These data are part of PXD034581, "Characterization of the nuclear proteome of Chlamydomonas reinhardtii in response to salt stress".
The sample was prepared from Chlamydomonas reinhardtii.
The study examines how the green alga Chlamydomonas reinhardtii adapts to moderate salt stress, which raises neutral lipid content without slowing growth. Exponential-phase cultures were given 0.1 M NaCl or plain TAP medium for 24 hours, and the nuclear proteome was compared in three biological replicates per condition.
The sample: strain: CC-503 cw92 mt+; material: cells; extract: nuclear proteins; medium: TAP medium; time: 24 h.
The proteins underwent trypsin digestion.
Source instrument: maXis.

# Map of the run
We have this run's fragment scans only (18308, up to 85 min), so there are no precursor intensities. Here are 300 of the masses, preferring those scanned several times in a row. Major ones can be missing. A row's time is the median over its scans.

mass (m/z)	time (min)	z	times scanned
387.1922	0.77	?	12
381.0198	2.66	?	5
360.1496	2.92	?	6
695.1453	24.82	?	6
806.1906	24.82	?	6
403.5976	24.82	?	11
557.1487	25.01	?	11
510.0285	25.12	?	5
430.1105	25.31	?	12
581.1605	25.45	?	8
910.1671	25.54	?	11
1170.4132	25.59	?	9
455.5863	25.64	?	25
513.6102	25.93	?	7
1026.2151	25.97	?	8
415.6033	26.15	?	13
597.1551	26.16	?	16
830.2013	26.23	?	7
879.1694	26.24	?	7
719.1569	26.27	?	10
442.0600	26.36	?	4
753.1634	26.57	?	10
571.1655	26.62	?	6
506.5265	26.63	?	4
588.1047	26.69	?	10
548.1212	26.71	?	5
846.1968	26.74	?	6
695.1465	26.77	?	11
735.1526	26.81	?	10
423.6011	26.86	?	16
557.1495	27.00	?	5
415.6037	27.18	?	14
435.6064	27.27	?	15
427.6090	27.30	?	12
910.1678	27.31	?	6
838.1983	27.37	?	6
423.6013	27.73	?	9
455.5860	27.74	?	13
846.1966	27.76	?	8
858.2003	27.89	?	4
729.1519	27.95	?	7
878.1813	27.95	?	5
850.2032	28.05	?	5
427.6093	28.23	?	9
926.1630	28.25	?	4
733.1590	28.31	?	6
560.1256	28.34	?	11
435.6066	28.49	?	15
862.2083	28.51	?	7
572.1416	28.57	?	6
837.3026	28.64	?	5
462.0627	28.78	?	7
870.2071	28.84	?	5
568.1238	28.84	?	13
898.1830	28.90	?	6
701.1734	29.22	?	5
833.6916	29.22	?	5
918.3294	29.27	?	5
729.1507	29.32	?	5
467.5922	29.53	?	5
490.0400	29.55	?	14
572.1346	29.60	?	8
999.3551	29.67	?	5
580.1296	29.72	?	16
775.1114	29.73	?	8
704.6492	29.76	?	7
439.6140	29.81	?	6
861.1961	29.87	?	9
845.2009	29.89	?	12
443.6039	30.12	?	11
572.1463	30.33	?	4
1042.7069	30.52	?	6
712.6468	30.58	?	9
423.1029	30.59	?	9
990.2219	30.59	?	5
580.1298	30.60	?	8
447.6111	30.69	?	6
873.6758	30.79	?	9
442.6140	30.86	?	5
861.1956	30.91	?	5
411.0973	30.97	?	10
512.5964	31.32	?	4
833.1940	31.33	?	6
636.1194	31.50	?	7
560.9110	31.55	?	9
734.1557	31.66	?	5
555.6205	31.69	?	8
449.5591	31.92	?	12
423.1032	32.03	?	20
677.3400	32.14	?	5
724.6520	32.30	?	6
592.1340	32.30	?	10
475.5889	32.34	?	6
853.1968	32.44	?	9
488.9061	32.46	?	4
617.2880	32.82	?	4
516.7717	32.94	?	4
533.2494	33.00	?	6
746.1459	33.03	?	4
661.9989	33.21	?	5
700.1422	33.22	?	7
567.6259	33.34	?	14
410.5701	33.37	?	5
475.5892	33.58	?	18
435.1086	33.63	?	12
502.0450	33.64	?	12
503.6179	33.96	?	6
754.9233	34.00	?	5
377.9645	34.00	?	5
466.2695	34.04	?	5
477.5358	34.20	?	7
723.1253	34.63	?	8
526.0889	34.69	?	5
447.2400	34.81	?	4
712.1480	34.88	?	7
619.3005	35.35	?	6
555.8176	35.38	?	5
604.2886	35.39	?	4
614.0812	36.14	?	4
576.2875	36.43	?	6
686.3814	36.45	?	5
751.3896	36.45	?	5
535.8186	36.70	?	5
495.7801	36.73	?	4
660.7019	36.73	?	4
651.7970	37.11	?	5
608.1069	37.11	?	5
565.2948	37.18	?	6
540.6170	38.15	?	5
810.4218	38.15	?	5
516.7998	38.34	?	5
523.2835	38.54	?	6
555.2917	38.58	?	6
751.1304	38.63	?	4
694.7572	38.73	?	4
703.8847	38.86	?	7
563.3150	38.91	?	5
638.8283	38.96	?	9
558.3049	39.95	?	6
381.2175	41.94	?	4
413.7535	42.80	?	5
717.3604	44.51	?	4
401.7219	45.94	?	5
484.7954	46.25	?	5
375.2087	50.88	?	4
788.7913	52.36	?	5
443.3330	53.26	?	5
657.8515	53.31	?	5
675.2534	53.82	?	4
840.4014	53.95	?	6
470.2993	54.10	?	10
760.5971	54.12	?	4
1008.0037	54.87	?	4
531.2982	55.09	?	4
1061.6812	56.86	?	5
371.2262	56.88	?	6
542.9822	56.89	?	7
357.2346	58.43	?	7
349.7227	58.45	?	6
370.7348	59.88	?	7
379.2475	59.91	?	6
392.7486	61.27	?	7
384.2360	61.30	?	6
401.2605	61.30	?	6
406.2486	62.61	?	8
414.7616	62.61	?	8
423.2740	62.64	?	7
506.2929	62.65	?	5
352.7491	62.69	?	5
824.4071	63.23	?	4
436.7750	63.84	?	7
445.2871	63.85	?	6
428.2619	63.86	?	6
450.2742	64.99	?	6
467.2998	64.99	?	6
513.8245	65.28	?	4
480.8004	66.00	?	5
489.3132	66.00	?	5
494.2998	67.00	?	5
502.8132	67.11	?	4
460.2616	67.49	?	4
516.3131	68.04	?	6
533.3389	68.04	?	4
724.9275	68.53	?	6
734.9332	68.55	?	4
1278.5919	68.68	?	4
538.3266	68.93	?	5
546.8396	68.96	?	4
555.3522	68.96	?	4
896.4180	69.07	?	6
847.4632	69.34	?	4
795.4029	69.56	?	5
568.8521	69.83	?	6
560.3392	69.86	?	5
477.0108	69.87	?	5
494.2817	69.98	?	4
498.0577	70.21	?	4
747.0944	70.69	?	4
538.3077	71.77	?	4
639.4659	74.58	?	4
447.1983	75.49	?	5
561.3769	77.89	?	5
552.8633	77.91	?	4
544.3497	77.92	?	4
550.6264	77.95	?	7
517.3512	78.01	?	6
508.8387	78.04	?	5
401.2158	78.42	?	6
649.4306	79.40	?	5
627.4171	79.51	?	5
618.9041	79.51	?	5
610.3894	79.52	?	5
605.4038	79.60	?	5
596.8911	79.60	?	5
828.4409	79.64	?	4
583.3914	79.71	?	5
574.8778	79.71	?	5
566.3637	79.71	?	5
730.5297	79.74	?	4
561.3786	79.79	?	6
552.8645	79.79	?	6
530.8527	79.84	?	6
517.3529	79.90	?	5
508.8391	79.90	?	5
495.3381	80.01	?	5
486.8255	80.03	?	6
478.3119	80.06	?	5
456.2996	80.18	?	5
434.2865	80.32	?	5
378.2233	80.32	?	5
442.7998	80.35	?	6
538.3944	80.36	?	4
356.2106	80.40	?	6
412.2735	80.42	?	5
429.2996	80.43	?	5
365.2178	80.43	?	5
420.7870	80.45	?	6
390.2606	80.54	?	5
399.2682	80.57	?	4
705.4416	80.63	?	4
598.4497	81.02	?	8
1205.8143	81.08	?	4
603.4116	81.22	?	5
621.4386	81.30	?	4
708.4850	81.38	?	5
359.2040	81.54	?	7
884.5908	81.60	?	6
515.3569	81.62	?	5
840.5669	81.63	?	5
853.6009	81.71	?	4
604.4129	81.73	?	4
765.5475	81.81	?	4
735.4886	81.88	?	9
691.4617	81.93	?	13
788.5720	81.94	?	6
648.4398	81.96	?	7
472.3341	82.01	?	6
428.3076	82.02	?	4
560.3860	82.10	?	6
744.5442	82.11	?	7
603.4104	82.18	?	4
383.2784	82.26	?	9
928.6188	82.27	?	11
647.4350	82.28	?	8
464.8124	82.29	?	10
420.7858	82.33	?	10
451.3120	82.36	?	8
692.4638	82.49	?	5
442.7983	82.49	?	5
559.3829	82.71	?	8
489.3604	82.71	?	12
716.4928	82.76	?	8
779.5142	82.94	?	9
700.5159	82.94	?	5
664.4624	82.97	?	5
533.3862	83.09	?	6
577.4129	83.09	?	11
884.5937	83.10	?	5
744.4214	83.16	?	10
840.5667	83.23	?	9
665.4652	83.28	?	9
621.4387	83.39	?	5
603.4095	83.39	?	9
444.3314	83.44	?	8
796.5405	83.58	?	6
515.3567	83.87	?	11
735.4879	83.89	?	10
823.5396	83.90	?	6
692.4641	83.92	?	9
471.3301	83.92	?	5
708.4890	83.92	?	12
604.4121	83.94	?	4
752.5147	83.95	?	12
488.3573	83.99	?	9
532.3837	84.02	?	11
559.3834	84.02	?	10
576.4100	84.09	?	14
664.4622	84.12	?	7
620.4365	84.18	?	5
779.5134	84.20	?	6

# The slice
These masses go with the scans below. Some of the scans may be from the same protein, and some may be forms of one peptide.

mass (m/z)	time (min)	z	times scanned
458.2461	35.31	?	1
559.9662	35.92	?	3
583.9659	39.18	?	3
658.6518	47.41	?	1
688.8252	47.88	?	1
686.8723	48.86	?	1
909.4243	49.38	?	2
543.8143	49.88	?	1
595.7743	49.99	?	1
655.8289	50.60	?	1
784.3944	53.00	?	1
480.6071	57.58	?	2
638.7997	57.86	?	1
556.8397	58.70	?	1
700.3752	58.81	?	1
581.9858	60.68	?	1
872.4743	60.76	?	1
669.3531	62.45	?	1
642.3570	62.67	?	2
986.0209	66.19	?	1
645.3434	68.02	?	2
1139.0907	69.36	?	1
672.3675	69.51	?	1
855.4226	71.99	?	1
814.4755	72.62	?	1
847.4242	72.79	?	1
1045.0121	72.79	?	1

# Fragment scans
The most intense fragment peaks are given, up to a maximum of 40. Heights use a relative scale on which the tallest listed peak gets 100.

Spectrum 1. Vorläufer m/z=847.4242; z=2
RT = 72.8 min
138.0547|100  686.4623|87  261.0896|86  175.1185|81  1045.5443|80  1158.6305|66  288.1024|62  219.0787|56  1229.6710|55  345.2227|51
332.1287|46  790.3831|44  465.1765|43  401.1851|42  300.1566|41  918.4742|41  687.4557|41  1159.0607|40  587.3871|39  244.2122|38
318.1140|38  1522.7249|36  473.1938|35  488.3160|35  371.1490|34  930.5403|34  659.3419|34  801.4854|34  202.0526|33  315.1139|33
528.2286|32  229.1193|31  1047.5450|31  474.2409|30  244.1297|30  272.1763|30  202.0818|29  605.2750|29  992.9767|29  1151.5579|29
Fragment matches: [(686.4623, "y6"), (175.1185, "y1"), (1045.5443, "y9"), (1158.6305, "y10"), (1229.6710, "y11"), (332.1287, "int. MEA"), (465.1765, "b4"), (300.1566, "int. ALD"), (587.3871, "y5"), (488.3160, "y4"), (930.5403, "y8"), (801.4854, "y7")]
Peptide candidates: {"FGMEALDEDVVSLLR": "99%"}
Protein: DNA topoisomerase 2 (CHLRE_01g009250v5, A0A2K3E5A0)

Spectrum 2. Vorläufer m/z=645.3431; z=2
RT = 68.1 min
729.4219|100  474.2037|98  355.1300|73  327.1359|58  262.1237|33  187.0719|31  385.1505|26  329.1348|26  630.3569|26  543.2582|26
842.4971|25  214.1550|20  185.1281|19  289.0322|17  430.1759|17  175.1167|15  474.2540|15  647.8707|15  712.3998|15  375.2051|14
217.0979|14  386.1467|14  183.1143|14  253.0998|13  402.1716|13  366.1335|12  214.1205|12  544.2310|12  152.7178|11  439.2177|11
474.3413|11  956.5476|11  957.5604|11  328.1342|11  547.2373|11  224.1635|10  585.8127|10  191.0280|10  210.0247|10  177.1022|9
Fragment matches: [(729.4219, "y6"), (187.0719, "b2"), (630.3569, "y5"), (543.2582, "b5-H2O"), (842.4971, "y7"), (430.1759, "b4-H2O"), (175.1167, "y1"), (712.3998, "y6-NH3"), (544.2310, "b5-NH3"), (956.5476, "y8")]
Peptide candidates: {"EGFNIVNVLER": "99%"}
Protein: DNA-directed RNA polymerase subunit (CHLRE_12g529600v5, A0A2K3D4R2)

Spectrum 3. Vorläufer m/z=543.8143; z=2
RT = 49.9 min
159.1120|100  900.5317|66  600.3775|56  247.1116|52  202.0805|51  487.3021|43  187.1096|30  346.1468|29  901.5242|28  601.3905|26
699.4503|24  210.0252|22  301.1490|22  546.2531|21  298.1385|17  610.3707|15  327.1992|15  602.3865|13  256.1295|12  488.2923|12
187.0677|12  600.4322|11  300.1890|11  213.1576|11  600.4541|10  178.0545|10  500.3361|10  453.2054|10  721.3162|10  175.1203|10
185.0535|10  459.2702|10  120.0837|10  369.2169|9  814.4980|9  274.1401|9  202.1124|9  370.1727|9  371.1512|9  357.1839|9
Fragment matches: [(159.1120, "a2"), (900.5317, "y8"), (600.3775, "y5"), (487.3021, "y4"), (187.1096, "b2"), (699.4503, "y6"), (256.1295, "b3-H2O"), (175.1203, "y1"), (274.1401, "b3"), (370.1727, "b4-H2O"), (371.1512, "b4-NH3"), (357.1839, "y3-NH3")]
Peptide candidates: {"SVSNVLLQAR": "99%"}
Protein: EF-hand domain-containing protein (CHLRE_13g607650v5, A0A2K3D1K1)

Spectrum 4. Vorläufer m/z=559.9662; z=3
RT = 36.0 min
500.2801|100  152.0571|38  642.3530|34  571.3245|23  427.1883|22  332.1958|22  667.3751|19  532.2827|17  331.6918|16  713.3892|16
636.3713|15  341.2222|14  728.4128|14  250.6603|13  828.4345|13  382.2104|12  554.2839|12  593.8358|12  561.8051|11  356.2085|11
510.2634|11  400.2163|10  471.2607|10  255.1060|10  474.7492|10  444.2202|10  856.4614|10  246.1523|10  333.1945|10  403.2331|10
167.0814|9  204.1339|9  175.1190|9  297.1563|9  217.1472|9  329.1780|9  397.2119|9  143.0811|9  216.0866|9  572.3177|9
Fragment matches: [(500.2801, "y6"), (642.3530, "y8"), (571.3245, "y7"), (332.1958, "y4"), (667.3751, "b7"), (713.3892, "y9"), (382.2104, "b4-H2O"), (554.2839, "b12(2+)"), (510.2634, "b11-NH3(2+)"), (400.2163, "b4"), (474.7492, "b10-NH3(2+)"), (403.2331, "y5"), (204.1339, "y2"), (297.1563, "int. PAAG"), (329.1780, "int. AKE"), (143.0811, "b2")]
Peptide candidates: {"AAKEPLGPSNAAAPAAGGK": "99%"}
Protein: DNA topoisomerase 2 (CHLRE_01g009250v5, A0A2K3E5A0)

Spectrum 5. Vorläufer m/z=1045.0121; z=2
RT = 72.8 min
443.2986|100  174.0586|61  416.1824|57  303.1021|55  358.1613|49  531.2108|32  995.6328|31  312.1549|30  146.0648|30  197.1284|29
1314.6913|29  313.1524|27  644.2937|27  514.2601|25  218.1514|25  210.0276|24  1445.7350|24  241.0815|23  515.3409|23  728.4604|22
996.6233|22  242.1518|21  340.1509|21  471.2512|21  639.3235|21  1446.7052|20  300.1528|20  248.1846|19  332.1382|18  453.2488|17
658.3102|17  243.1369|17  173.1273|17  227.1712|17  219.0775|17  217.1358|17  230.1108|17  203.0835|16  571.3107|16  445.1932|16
Fragment matches: [(443.2986, "y4"), (174.0586, "b1"), (416.1824, "b3"), (303.1021, "b2"), (358.1613, "int. EID"), (531.2108, "b4"), (146.0648, "a1"), (1314.6913, "y12"), (644.2937, "b5"), (218.1514, "y2"), (1445.7350, "y13"), (728.4604, "y7"), (340.1509, "int. EID-H2O")]
Peptide candidates: {"[Acetyl]-MEIDIMEDVENITAPKAK": "99%"}
Protein: DNA topoisomerase 2 (CHLRE_01g009250v5, A0A2K3E5A0)

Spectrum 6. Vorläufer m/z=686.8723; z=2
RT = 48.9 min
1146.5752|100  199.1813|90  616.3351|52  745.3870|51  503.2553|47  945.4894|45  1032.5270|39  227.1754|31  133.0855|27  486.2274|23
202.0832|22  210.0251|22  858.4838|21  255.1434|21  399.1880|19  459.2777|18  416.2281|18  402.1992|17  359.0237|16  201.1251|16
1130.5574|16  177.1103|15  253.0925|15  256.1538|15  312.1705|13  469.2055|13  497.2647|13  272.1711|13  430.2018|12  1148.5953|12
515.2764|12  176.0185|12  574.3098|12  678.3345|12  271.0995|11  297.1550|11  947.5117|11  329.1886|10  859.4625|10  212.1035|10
Fragment matches: [(1146.5752, "y11"), (199.1813, "a2"), (616.3351, "y6"), (745.3870, "y7"), (503.2553, "y5"), (945.4894, "y9"), (1032.5270, "y10"), (227.1754, "b2"), (486.2274, "y5-NH3"), (202.0832, "int. NS"), (858.4838, "y8"), (255.1434, "y2-NH3"), (416.2281, "y4"), (402.1992, "int. INSS"), (312.1705, "y3-NH3"), (497.2647, "b5-H2O"), (272.1711, "y2"), (515.2764, "b5"), (329.1886, "y3")]
Peptide candidates: {"IINSSLELSSGPR": "99%"}
Protein: DNA-directed RNA polymerase subunit (CHLRE_12g529600v5, A0A2K3D4R2)

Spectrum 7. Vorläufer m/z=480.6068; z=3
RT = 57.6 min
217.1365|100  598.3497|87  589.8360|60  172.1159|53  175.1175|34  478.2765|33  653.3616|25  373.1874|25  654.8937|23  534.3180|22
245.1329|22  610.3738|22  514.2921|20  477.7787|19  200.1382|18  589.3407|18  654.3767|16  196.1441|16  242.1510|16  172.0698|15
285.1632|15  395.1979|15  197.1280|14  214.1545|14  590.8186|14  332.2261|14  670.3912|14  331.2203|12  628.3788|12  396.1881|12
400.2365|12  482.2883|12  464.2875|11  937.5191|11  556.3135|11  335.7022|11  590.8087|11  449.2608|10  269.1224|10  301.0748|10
Fragment matches: [(217.1365, "a2"), (598.3497, "y10(2+)"), (589.8360, "y10-NH3(2+)"), (175.1175, "y1"), (653.3616, "y5-NH3"), (373.1874, "b3"), (654.8937, "y11(2+)"), (534.3180, "y9(2+)"), (245.1329, "b2"), (477.7787, "y8(2+)"), (589.3407, "y10-H2O(2+)"), (242.1510, "int. IQ"), (172.0698, "int. GN"), (214.1545, "int. IQ-CO"), (670.3912, "y5"), (331.2203, "y2"), (937.5191, "y8-NH3"), (556.3135, "y4-NH3"), (335.7022, "y5(2+)"), (449.2608, "y7(2+)")]
Peptide candidates: {"MIQLGNLPLERR": "99%"}
Protein: DNA-directed RNA polymerase subunit (CHLRE_12g529600v5, A0A2K3D4R2)

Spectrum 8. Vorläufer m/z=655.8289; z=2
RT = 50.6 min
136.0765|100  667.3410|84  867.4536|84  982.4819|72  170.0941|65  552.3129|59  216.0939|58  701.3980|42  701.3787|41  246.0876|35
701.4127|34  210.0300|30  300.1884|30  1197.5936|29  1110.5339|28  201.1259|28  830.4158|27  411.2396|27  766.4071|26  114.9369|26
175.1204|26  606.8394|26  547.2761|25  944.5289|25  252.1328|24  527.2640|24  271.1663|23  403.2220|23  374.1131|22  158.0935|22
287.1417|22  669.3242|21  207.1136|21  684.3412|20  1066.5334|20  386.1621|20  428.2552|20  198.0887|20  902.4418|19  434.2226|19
Fragment matches: [(136.0765, "imm Y"), (667.3410, "y5"), (867.4536, "y7"), (982.4819, "y8"), (552.3129, "y4"), (1110.5339, "y9"), (201.1259, "b2"), (766.4071, "y6"), (175.1204, "y1"), (158.0935, "y1-NH3")]
Peptide candidates: {"LSQDTVDTYLR": "99%"}
Protein: DNA-directed RNA polymerase subunit (CHLRE_12g529600v5, A0A2K3D4R2)

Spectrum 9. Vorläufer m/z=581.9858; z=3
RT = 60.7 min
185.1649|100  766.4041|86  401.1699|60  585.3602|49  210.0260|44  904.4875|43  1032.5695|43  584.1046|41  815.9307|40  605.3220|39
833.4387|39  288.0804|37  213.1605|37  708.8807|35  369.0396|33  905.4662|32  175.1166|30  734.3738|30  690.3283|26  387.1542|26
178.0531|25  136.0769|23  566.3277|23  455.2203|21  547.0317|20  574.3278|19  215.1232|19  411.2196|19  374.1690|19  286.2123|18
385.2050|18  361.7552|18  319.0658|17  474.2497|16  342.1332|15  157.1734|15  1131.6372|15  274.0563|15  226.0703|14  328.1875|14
Fragment matches: [(185.1649, "a2"), (766.4041, "y14(2+)"), (401.1699, "int. DGDL"), (904.4875, "y8"), (1032.5695, "y9"), (815.9307, "y15(2+)"), (605.3220, "y5"), (833.4387, "y7"), (288.0804, "int. DGD"), (213.1605, "b2"), (708.8807, "y13(2+)"), (175.1166, "y1"), (734.3738, "y6"), (387.1542, "int. VDGD"), (566.3277, "y10(2+)"), (385.2050, "b4"), (1131.6372, "y10"), (328.1875, "b3")]
Peptide candidates: {"LVDGDLVKAVEISTER": "99%"}
Protein: DNA-directed RNA polymerase subunit (CHLRE_12g529600v5, A0A2K3D4R2)

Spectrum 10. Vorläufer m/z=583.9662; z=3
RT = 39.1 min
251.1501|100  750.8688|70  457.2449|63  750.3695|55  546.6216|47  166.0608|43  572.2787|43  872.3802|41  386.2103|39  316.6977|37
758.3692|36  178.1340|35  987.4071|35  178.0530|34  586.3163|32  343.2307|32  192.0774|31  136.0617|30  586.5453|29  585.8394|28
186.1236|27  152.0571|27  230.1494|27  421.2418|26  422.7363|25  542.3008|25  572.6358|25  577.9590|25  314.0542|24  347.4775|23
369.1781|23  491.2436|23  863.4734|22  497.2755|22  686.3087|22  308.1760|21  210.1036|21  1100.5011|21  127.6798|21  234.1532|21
Fragment matches: [(251.1501, "b2"), (750.8688, "y15(2+) isotope"), (457.2449, "y5"), (750.3695, "y15(2+)"), (572.2787, "y6"), (872.3802, "y9"), (386.2103, "y4"), (316.6977, "b6-H2O(2+)"), (987.4071, "y10"), (343.2307, "int. ITK"), (577.9590, "parent-H2O(3+)"), (497.2755, "b9(2+)"), (686.3087, "y7"), (308.1760, "b3"), (1100.5011, "y11")]
Peptide candidates: {"LHGITKLDDANDAGGPR": "99%"}
Protein: DNA topoisomerase 2 (CHLRE_01g009250v5, A0A2K3E5A0)

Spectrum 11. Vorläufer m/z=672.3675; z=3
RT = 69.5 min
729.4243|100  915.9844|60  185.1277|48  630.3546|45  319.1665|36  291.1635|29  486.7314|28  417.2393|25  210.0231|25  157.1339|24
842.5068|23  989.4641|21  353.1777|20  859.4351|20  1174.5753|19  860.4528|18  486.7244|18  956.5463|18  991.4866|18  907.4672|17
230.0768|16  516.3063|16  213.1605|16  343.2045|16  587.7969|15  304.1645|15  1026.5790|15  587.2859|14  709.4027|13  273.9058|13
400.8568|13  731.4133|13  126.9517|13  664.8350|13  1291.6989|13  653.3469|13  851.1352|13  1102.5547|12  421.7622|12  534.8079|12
Against scan 2, this peptide measures about 725.41 Da heavier. Recurring here: scan 2's y5, y6, y7 and y8.
Fragment matches: [(729.4243, "y6"), (915.9844, "y16(2+)"), (185.1277, "b2"), (630.3546, "y5"), (417.2393, "y3"), (157.1339, "a2"), (842.5068, "y7"), (859.4351, "y15(2+)"), (956.5463, "y8"), (907.4672, "y16-NH3(2+)"), (230.0768, "int. DN"), (516.3063, "y4"), (213.1605, "int. IV"), (304.1645, "y2"), (709.4027, "y12(2+)"), (421.7622, "y7(2+)")]
Peptide candidates: {"ALLDNAKEGFNIVNVLER": "99%"}
Protein: DNA-directed RNA polymerase subunit (CHLRE_12g529600v5, A0A2K3D4R2)

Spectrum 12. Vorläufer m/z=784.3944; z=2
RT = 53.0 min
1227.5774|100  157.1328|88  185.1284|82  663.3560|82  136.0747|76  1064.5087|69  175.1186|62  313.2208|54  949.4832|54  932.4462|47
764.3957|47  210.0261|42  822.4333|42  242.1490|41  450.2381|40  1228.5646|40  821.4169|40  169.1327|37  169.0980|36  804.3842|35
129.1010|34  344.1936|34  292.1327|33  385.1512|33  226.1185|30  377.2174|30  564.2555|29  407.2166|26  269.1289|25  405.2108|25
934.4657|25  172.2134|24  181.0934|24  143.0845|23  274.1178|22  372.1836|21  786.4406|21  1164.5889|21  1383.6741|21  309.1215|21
Fragment matches: [(1227.5774, "y11"), (157.1328, "a2"), (185.1284, "b2"), (663.3560, "y6"), (136.0747, "imm Y"), (1064.5087, "y10"), (175.1186, "y1"), (949.4832, "y9"), (932.4462, "y9-NH3"), (764.3957, "y7"), (242.1490, "b3"), (450.2381, "y3"), (821.4169, "y8"), (804.3842, "b8"), (1383.6741, "y13")]
Peptide candidates: {"ALGVYDQGTGGVFQR": "99%"}
Protein: EF-hand domain-containing protein (CHLRE_13g607650v5, A0A2K3D1K1)

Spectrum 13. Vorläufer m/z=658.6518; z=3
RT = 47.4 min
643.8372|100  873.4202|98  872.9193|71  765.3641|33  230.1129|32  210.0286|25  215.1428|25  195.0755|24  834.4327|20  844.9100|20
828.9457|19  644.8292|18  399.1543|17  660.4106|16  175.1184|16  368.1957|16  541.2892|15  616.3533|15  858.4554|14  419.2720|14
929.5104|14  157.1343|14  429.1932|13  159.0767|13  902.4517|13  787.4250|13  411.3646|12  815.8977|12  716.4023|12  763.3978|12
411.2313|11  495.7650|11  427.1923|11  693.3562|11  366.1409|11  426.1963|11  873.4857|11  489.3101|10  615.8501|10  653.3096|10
Fragment matches: [(643.8372, "y12(2+)"), (873.4202, "y18(2+) isotope"), (872.9193, "y18(2+)"), (230.1129, "b2"), (175.1184, "y1"), (902.4517, "y8-NH3"), (815.8977, "y16(2+)"), (495.7650, "y9(2+)"), (427.1923, "b5-H2O")]
Peptide candidates: {"TQGGTGADPAQAAAMDLSRR": "90%"}
Protein: DNA-directed RNA polymerase subunit (CHLRE_12g529600v5, A0A2K3D4R2)

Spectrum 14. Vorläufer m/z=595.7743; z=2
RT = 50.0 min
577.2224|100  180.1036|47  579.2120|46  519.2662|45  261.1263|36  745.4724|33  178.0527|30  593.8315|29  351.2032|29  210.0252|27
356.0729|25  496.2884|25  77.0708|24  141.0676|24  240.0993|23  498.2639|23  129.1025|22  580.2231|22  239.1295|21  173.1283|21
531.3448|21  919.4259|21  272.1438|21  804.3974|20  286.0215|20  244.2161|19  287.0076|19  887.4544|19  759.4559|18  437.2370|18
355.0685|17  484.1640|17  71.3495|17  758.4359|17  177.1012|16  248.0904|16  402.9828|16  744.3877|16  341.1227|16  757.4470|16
Fragment matches: [(519.2662, "y5"), (919.4259, "y9"), (804.3974, "y8"), (484.1640, "b5-H2O")]
Peptide candidates: {"[Acetyl]-AGTDDAVAAMAR": "90%"}
Protein: EF-hand domain-containing protein (CHLRE_12g509350v5, A0A2K3D2Q7)

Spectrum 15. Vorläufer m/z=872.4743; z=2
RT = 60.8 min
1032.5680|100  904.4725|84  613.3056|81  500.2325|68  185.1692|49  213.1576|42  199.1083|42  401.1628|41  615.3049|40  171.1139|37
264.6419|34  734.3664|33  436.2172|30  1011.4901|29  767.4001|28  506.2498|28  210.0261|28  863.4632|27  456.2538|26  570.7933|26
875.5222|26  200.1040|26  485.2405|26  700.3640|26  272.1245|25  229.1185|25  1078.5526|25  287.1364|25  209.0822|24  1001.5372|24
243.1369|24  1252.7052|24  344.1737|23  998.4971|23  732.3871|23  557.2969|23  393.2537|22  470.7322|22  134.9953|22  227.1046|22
Same neutral mass as scan 9, at another charge and at about the same time. Recurring here: that scan's b2, y6, y8 and y9.
Fragment matches: [(1032.5680, "y9"), (904.4725, "y8"), (500.2325, "b5"), (213.1576, "b2"), (401.1628, "int. DGDL"), (734.3664, "y6"), (863.4632, "parent-H2O(2+)"), (700.3640, "y13-NH3(2+)"), (272.1245, "int. VDG"), (287.1364, "y2-NH3"), (1252.7052, "b12")]
Peptide candidates: {"LVDGDLVKAVEISTER": "90%"}
Protein: DNA-directed RNA polymerase subunit (CHLRE_12g529600v5, A0A2K3D4R2)

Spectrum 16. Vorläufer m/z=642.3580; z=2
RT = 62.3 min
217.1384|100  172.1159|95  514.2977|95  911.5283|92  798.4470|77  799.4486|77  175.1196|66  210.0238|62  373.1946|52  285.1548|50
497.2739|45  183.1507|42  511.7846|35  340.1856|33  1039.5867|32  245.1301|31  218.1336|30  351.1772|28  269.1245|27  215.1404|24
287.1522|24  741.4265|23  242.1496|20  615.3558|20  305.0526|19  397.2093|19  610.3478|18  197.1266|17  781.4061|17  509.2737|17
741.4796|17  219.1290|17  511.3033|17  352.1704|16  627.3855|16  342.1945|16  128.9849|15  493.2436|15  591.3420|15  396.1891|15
Relative to scan 7, this peptide measures about 156.10 Da lighter. Shared peaks include that scan's b2, b3 and y1. Moved by the same mass: that scan's y5 to 514.2977 (y4 here).
Fragment matches: [(217.1384, "a2"), (514.2977, "y4"), (911.5283, "y8"), (798.4470, "y7"), (799.4486, "y7 isotope"), (175.1196, "y1"), (373.1946, "b3"), (285.1548, "int. LGN"), (497.2739, "y4-NH3"), (511.7846, "y9-NH3(2+)"), (340.1856, "int. PLE"), (1039.5867, "y9"), (245.1301, "b2"), (741.4265, "y6"), (242.1496, "int. IQ"), (610.3478, "y5-NH3"), (781.4061, "y7-NH3"), (511.3033, "y9-H2O(2+)"), (627.3855, "y5")]
Peptide candidates: {"MIQLGNLPLER": "99%"}
Protein: DNA-directed RNA polymerase subunit (CHLRE_12g529600v5, A0A2K3D4R2)

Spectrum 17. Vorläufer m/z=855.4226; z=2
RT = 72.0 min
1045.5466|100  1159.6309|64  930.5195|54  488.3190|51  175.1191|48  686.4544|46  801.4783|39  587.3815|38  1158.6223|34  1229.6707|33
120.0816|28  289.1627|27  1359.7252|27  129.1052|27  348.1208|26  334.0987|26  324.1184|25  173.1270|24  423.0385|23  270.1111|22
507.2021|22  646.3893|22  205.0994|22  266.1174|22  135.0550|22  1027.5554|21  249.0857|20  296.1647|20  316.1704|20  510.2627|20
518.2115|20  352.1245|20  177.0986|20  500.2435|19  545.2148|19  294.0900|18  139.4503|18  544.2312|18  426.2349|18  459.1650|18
Relative to scan 1, this peptide measures about 16.00 Da heavier. Recurring here: that scan's y4, y5, y6, y7, y8, y9, y10 and y11.
Fragment matches: [(1045.5466, "y9"), (930.5195, "y8"), (488.3190, "y4"), (175.1191, "y1"), (686.4544, "y6"), (801.4783, "y7"), (587.3815, "y5"), (1158.6223, "y10"), (1229.6707, "y11"), (120.0816, "imm F"), (348.1208, "int. M[Oxidation]EA"), (205.0994, "b2"), (1027.5554, "y9-H2O")]
Peptide candidates: {"FGM[Oxidation]EALDEDVVSLLR": "99%"}
Protein: DNA topoisomerase 2 (CHLRE_01g009250v5, A0A2K3E5A0)

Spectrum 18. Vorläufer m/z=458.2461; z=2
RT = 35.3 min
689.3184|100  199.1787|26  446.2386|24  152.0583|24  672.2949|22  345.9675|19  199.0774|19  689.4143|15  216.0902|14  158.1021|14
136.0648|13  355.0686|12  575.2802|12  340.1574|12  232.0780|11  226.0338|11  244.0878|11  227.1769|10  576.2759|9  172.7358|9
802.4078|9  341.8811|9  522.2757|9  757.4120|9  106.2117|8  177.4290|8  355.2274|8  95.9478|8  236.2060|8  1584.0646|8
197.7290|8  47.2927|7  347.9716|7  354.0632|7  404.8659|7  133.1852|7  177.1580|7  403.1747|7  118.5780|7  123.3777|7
Fragment matches: [(689.3184, "y6"), (199.1787, "a2"), (446.2386, "y4"), (672.2949, "y6-NH3"), (575.2802, "y5"), (227.1769, "b2"), (802.4078, "y7")]
Peptide candidates: {"LLNEAEAR": "90%"}
Protein: DNA-directed RNA polymerase subunit (CHLRE_12g529600v5, A0A2K3D4R2)

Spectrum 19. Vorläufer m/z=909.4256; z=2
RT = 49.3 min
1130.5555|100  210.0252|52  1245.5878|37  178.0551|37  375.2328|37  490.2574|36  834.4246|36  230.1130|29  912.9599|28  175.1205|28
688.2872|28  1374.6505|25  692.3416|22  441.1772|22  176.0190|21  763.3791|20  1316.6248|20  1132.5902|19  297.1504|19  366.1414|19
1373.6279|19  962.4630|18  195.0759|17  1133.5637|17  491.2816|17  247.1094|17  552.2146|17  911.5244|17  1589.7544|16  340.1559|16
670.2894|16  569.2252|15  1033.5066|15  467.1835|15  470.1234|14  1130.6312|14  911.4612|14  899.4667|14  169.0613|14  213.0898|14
Fragment matches: [(1130.5555, "y11"), (1245.5878, "y12"), (375.2328, "y3"), (490.2574, "y4"), (834.4246, "y8"), (230.1130, "b2"), (175.1205, "y1"), (688.2872, "b8"), (692.3416, "y6"), (763.3791, "y7"), (1316.6248, "y13"), (1373.6279, "y14"), (962.4630, "y9"), (670.2894, "b8-H2O"), (1033.5066, "y10"), (213.0898, "b2-NH3")]
Peptide candidates: {"TQGGTGADPAQAAAMDLSR": "99%"}
Protein: DNA-directed RNA polymerase subunit (CHLRE_12g529600v5, A0A2K3D4R2)

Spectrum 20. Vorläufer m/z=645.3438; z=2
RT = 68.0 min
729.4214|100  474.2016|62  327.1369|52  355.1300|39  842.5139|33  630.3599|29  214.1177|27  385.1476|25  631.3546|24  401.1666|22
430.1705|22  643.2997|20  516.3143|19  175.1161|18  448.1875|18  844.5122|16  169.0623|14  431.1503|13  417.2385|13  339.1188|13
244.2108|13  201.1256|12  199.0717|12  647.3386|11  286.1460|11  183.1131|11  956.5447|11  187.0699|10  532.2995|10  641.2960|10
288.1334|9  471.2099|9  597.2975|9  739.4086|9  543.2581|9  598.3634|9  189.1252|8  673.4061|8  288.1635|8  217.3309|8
Same precursor as scan 2 and at about the same time. Recurring here: scan 2's b2, y1, y5, y6, y7 and y8.
Fragment matches: [(729.4214, "y6"), (842.5139, "y7"), (630.3599, "y5"), (214.1177, "int. VN"), (430.1705, "b4-H2O"), (643.2997, "b6-NH3"), (516.3143, "y4"), (175.1161, "y1"), (448.1875, "b4"), (169.0623, "b2-H2O"), (431.1503, "b4-NH3"), (417.2385, "y3"), (286.1460, "y2-H2O"), (956.5447, "y8"), (187.0699, "b2"), (543.2581, "b5-H2O")]
Peptide candidates: {"EGFNIVNVLER": "99%"}
Protein: DNA-directed RNA polymerase subunit (CHLRE_12g529600v5, A0A2K3D4R2)

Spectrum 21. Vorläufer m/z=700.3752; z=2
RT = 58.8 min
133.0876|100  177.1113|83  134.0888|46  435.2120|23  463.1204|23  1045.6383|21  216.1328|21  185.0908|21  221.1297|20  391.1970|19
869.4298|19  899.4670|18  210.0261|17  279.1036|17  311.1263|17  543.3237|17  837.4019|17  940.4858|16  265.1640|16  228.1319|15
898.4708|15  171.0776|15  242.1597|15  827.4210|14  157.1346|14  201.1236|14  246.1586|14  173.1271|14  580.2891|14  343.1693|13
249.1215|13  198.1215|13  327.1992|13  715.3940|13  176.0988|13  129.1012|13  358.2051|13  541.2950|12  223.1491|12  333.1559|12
Fragment matches: [(898.4708, "y8"), (171.0776, "b2-H2O"), (827.4210, "y7")]
Peptide candidates: {"STLSLATFTTTTR": "60%", "something unlisted": "40%"}
Protein: Uncharacterized protein (CHLRE_01g017650v5, A0A2K3E5X9), if the peptide is right

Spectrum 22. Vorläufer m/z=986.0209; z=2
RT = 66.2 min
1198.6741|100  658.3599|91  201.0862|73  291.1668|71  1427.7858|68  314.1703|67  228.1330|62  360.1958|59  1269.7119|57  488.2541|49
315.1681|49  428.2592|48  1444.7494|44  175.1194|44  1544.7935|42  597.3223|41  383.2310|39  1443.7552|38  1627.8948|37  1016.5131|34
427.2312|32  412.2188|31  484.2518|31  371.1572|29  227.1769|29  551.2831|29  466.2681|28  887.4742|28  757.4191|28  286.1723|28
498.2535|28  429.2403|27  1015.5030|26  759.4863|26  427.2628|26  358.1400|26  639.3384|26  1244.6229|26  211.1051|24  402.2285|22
Fragment matches: [(658.3599, "y6"), (201.0862, "b2"), (314.1703, "b3"), (360.1958, "y3"), (488.2541, "y4"), (1444.7494, "y13 isotope"), (175.1194, "y1"), (1544.7935, "y14"), (597.3223, "b6-H2O"), (1443.7552, "y13"), (1016.5131, "y9 isotope"), (427.2312, "int. IQGQ"), (757.4191, "y7"), (286.1723, "a3"), (1015.5030, "y9"), (427.2628, "b4")]
Peptide candidates: {"EAILTSLDLEEVGIQGQR": "99%"}
Protein: EF-hand domain-containing protein (CHLRE_13g607650v5, A0A2K3D1K1)
Probably co-isolated: LNLSISAAPQVDTTGLVLR (2+), giving b2 228.1330, y11 1198.6741, y12 1269.7119, y14 1427.7858, y16 1627.8948

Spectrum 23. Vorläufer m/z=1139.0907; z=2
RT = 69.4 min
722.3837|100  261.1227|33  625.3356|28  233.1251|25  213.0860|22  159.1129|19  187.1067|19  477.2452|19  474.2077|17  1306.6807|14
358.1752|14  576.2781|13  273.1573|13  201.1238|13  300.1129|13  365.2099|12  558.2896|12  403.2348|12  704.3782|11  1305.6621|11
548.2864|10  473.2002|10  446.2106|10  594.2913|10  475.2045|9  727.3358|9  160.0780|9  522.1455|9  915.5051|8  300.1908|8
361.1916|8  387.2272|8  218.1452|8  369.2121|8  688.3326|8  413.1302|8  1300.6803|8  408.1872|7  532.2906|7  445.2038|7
Fragment matches: [(722.3837, "y6"), (625.3356, "y5"), (159.1129, "a2"), (187.1067, "b2"), (358.1752, "int. PPY"), (576.2781, "int. PPYFA"), (201.1238, "y2-NH3"), (1305.6621, "y13"), (473.2002, "int. PDPY"), (300.1908, "b3"), (387.2272, "b4"), (369.2121, "b4-H2O"), (408.1872, "int. PYF")]
Peptide candidates: {"SVISPDPYIGAGEIGVPPYFAK": "90%"}
Protein: DNA-directed RNA polymerase subunit (CHLRE_12g529600v5, A0A2K3D4R2)

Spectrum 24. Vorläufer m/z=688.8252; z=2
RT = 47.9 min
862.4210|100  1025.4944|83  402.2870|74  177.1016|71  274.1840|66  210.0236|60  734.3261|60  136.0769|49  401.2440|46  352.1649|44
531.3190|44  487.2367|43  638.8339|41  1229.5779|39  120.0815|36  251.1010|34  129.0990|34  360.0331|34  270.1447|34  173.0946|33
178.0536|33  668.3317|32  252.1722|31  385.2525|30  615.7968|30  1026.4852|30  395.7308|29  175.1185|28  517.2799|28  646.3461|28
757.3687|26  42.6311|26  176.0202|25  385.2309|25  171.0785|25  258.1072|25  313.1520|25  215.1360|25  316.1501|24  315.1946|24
Fragment matches: [(862.4210, "y7"), (1025.4944, "y8"), (402.2870, "y3"), (177.1016, "a2"), (136.0769, "imm Y"), (352.1649, "b3"), (531.3190, "y4"), (1229.5779, "y10"), (120.0815, "imm F"), (385.2525, "y3-NH3"), (646.3461, "y5")]
Peptide candidates: {"FGFYSEDEVRK": "99%"}
Protein: DNA-directed RNA polymerase subunit (CHLRE_12g529600v5, A0A2K3D4R2)

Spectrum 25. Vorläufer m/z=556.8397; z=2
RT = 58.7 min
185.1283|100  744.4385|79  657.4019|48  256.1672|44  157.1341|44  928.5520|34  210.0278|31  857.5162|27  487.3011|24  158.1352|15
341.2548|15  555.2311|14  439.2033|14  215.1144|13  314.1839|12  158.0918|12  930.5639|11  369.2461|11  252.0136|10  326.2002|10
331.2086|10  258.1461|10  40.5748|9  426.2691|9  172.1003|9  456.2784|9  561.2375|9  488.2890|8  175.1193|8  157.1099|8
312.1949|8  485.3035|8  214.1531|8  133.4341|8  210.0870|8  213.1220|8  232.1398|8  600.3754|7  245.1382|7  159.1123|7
Fragment matches: [(185.1283, "b2"), (744.4385, "y8"), (657.4019, "y7"), (256.1672, "b3"), (157.1341, "a2"), (928.5520, "y10"), (857.5162, "y9"), (487.3011, "y5"), (341.2548, "a4"), (215.1144, "y2-NH3"), (314.1839, "y3-NH3"), (158.0918, "y1-NH3"), (369.2461, "b4"), (331.2086, "y3"), (258.1461, "int. ISG"), (456.2784, "b5"), (175.1193, "y1"), (232.1398, "y2"), (600.3754, "y6")]
Peptide candidates: {"ALAISGLGVVGR": "99%"}
Protein: DNA topoisomerase 2 (CHLRE_01g009250v5, A0A2K3E5A0)

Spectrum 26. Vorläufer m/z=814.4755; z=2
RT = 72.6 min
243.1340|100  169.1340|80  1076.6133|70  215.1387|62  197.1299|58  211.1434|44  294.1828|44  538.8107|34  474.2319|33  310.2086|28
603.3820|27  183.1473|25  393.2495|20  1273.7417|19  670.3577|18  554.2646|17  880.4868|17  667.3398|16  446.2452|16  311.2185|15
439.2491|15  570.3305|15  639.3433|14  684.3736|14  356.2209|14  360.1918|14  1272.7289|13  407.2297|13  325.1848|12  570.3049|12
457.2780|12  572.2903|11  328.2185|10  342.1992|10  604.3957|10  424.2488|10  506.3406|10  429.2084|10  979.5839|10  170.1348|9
Fragment matches: [(243.1340, "b2"), (169.1340, "int. PV-CO"), (1076.6133, "y9"), (215.1387, "a2"), (197.1299, "int. PV"), (211.1434, "int. LP"), (294.1828, "y2"), (538.8107, "y9(2+)"), (474.2319, "int. PVYN"), (603.3820, "y5"), (183.1473, "int. LP-CO"), (393.2495, "y3"), (1273.7417, "y11 isotope"), (670.3577, "int. PVPVYN"), (880.4868, "y7"), (684.3736, "int. PVYNPL"), (356.2209, "b3"), (360.1918, "int. PVY"), (1272.7289, "y11"), (325.1848, "int. NPL"), (457.2780, "int. PLVF"), (328.2185, "a3"), (506.3406, "y4")]
Peptide candidates: {"IELPVPVYNPLVFK": "99%"}
Protein: DNA-directed RNA polymerase subunit (CHLRE_12g529600v5, A0A2K3D4R2)

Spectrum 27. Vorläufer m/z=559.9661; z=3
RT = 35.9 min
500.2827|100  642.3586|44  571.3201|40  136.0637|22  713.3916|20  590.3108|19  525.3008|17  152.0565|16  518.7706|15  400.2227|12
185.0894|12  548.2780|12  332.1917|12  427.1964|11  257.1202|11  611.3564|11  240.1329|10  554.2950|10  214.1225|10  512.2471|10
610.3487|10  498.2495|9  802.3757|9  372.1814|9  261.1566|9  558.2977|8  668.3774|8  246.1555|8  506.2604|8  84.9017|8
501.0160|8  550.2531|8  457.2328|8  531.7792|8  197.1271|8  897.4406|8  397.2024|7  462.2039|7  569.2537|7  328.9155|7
The same precursor as scan 4 and at about the same time. The peaks in common include that scan's b4, b12(2+), y4, y6, y7, y8 and y9.
Fragment matches: [(500.2827, "y6"), (642.3586, "y8"), (571.3201, "y7"), (713.3916, "y9"), (518.7706, "b11(2+)"), (400.2227, "b4"), (332.1917, "y4"), (240.1329, "b5-H2O(2+)"), (554.2950, "b12(2+)"), (512.2471, "int. PSNAAA"), (610.3487, "b6"), (261.1566, "y3"), (506.2604, "y12(2+)"), (897.4406, "y11-NH3")]
Peptide candidates: {"AAKEPLGPSNAAAPAAGGK": "99%"}
Protein: DNA topoisomerase 2 (CHLRE_01g009250v5, A0A2K3E5A0)

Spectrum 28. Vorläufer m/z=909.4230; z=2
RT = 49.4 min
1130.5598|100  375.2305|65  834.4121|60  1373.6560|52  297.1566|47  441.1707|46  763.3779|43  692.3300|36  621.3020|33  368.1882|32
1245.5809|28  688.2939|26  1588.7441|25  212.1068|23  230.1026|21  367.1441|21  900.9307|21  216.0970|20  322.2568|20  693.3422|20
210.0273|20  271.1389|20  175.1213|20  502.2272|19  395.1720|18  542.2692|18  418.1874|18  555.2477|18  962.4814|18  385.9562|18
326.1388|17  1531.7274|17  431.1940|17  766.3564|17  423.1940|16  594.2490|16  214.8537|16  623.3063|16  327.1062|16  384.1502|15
Same precursor as scan 19 and at about the same time. Recurring here: that scan's y3, y6, y7, y8, y9, y11, y12 and y14.
Fragment matches: [(1130.5598, "y11"), (375.2305, "y3"), (834.4121, "y8"), (1373.6560, "y14"), (297.1566, "int. PAQ"), (763.3779, "y7"), (692.3300, "y6"), (621.3020, "y5"), (1245.5809, "y12"), (688.2939, "b8"), (1588.7441, "y17"), (212.1068, "b2-H2O"), (216.0970, "int. GGT"), (271.1389, "int. AQA"), (175.1213, "y1"), (502.2272, "b6"), (555.2477, "b7-H2O"), (962.4814, "y9"), (1531.7274, "y16"), (431.1940, "int. AMDL"), (766.3564, "y16(2+)"), (623.3063, "y12(2+)")]
Peptide candidates: {"TQGGTGADPAQAAAMDLSR": "99%"}
Protein: DNA-directed RNA polymerase subunit (CHLRE_12g529600v5, A0A2K3D4R2)

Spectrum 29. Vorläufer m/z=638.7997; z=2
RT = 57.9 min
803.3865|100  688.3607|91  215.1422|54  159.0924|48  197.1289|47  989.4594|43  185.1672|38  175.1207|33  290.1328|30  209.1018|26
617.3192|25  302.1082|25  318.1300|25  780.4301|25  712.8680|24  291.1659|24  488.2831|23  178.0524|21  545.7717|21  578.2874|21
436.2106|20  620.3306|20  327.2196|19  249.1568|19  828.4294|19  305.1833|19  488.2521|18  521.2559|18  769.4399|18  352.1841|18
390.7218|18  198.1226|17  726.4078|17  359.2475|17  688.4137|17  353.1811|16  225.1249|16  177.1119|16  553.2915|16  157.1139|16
Fragment matches: [(803.3865, "y7"), (688.3607, "y6"), (159.0924, "imm W"), (989.4594, "y8"), (175.1207, "y1"), (617.3192, "y5"), (488.2831, "y4")]
Peptide candidates: {"VGMWDAEELAR": "99%"}
Protein: EF-hand domain-containing protein (CHLRE_13g607650v5, A0A2K3D1K1)

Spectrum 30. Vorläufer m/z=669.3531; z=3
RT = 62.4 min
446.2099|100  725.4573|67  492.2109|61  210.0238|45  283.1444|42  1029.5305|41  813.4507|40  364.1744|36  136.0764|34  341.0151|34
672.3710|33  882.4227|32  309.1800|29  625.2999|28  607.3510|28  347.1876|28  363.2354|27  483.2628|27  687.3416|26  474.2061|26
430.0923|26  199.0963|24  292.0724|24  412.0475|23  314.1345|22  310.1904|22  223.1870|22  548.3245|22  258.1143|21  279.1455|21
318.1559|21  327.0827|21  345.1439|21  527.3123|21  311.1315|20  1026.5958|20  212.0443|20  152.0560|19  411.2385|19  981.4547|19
Fragment matches: [(725.4573, "y7"), (882.4227, "b10"), (625.2999, "b7"), (363.2354, "y7(2+)")]
Peptide candidates: {"GRPAAGDAGEVGGWPVLLGAR": "40%", "something unlisted": "60%"}
Protein: EF-hand domain-containing protein (CHLRE_13g607650v5, A0A2K3D1K1), if the peptide is right

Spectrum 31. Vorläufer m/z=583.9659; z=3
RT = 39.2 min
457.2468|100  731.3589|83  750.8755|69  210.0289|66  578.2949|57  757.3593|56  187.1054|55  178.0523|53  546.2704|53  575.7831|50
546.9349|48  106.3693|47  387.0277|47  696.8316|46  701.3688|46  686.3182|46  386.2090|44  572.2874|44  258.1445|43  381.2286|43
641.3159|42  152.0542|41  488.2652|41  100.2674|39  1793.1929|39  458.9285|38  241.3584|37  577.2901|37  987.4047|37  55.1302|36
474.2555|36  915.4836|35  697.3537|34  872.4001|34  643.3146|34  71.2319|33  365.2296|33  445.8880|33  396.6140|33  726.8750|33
Same precursor as scan 10 and at about the same time. The peaks in common include scan 10's y4, y5, y6, y7, y9 and y10.
Fragment matches: [(457.2468, "y5"), (731.3589, "b15-NH3(2+)"), (578.2949, "parent-NH3(3+)"), (757.3593, "y8"), (546.2704, "y16(3+)"), (686.3182, "y7"), (386.2090, "y4"), (572.2874, "y6"), (488.2652, "b9-H2O(2+)"), (987.4047, "y10"), (872.4001, "y9")]
Peptide candidates: {"LHGITKLDDANDAGGPR": "90%"}
Protein: DNA topoisomerase 2 (CHLRE_01g009250v5, A0A2K3E5A0)

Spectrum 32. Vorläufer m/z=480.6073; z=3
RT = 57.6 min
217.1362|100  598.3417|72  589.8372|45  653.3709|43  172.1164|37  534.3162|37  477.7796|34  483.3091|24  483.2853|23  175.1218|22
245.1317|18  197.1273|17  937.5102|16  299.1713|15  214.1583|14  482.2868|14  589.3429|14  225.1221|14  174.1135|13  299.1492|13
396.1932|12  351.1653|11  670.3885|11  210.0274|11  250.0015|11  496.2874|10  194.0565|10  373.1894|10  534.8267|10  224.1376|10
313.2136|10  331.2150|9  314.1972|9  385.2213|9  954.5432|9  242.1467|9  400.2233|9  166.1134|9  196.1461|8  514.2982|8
The same precursor as scan 7 and at about the same time. The peaks in common include that scan's b2, b3, y1, y2, y5, y8(2+), y9(2+) and y10(2+).
Fragment matches: [(217.1362, "a2"), (598.3417, "y10(2+)"), (589.8372, "y10-NH3(2+)"), (653.3709, "y5-NH3"), (534.3162, "y9(2+)"), (477.7796, "y8(2+)"), (175.1218, "y1"), (245.1317, "b2"), (937.5102, "y8-NH3"), (299.1713, "int. QLG"), (589.3429, "y10-H2O(2+)"), (670.3885, "y5"), (496.2874, "int. PLER"), (373.1894, "b3"), (331.2150, "y2"), (314.1972, "y2-NH3"), (954.5432, "y8"), (242.1467, "int. IQ"), (166.1134, "y2(2+)")]
Peptide candidates: {"MIQLGNLPLERR": "99%"}
Protein: DNA-directed RNA polymerase subunit (CHLRE_12g529600v5, A0A2K3D4R2)

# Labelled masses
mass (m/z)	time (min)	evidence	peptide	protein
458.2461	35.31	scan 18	LLNEAEAR	DNA-directed RNA polymerase subunit (A0A2K3D4R2)
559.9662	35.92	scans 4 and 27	AAKEPLGPSNAAAPAAGGK	DNA topoisomerase 2 (A0A2K3E5A0)
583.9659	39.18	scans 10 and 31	LHGITKLDDANDAGGPR	DNA topoisomerase 2 (A0A2K3E5A0)
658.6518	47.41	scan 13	TQGGTGADPAQAAAMDLSRR	DNA-directed RNA polymerase subunit (A0A2K3D4R2)
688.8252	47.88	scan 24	FGFYSEDEVRK	DNA-directed RNA polymerase subunit (A0A2K3D4R2)
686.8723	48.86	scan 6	IINSSLELSSGPR	DNA-directed RNA polymerase subunit (A0A2K3D4R2)
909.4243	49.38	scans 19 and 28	TQGGTGADPAQAAAMDLSR	DNA-directed RNA polymerase subunit (A0A2K3D4R2)
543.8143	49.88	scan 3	SVSNVLLQAR	EF-hand domain-containing protein (A0A2K3D1K1)
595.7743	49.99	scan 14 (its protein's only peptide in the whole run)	[Acetyl]-AGTDDAVAAMAR	EF-hand domain-containing protein (A0A2K3D2Q7) (rests on one peptide)
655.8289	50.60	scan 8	LSQDTVDTYLR	DNA-directed RNA polymerase subunit (A0A2K3D4R2)
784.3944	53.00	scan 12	ALGVYDQGTGGVFQR	EF-hand domain-containing protein (A0A2K3D1K1)
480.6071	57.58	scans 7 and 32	MIQLGNLPLERR	DNA-directed RNA polymerase subunit (A0A2K3D4R2)
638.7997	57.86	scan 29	VGMWDAEELAR	EF-hand domain-containing protein (A0A2K3D1K1)
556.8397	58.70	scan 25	ALAISGLGVVGR	DNA topoisomerase 2 (A0A2K3E5A0)
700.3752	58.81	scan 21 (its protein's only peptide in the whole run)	STLSLATFTTTTR (uncertain)	Uncharacterized protein (A0A2K3E5X9), if the peptide is right (rests on one peptide)
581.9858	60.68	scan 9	LVDGDLVKAVEISTER	DNA-directed RNA polymerase subunit (A0A2K3D4R2)
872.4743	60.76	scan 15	LVDGDLVKAVEISTER	DNA-directed RNA polymerase subunit (A0A2K3D4R2)
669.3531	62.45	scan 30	GRPAAGDAGEVGGWPVLLGAR (only a guess)	EF-hand domain-containing protein (A0A2K3D1K1), if the peptide is right
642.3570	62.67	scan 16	MIQLGNLPLER	DNA-directed RNA polymerase subunit (A0A2K3D4R2)
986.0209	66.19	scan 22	EAILTSLDLEEVGIQGQR	EF-hand domain-containing protein (A0A2K3D1K1)
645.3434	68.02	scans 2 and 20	EGFNIVNVLER	DNA-directed RNA polymerase subunit (A0A2K3D4R2)
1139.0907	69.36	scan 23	SVISPDPYIGAGEIGVPPYFAK	DNA-directed RNA polymerase subunit (A0A2K3D4R2)
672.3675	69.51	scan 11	ALLDNAKEGFNIVNVLER	DNA-directed RNA polymerase subunit (A0A2K3D4R2)
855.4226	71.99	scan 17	FGM[Oxidation]EALDEDVVSLLR	DNA topoisomerase 2 (A0A2K3E5A0)
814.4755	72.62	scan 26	IELPVPVYNPLVFK	DNA-directed RNA polymerase subunit (A0A2K3D4R2)
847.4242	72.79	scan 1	FGMEALDEDVVSLLR	DNA topoisomerase 2 (A0A2K3E5A0)
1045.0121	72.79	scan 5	[Acetyl]-MEIDIMEDVENITAPKAK	DNA topoisomerase 2 (A0A2K3E5A0)

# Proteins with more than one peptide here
- Scans 1, 4, 5, 10, 17, 25, 27 and 31: 5 peptides of DNA topoisomerase 2 (CHLRE_01g009250v5, A0A2K3E5A0). These scans cover residues 1-18, 24-42, 240-254, 445-461 and 477-488 of its 1626 residues.
- Scans 2, 6, 7, 8, 9, 11, 13, 15, 16, 18, 19, 20, 23, 24, 26, 28 and 32: 13 peptides of DNA-directed RNA polymerase subunit (CHLRE_12g529600v5, A0A2K3D4R2). These scans cover residues 19-29, 83-96, 114-124, 129-144, 246-263, 444-451, 491-503, 511-530, 587-608 and 649-660 of its 1909 residues.
- Scans 3, 12, 22 and 29: 4 peptides of EF-hand domain-containing protein (CHLRE_13g607650v5, A0A2K3D1K1). These scans cover residues 1165-1174, 1736-1753, 1778-1792 and 2983-2993 of its 4632 residues. Scan 30 may belong here too.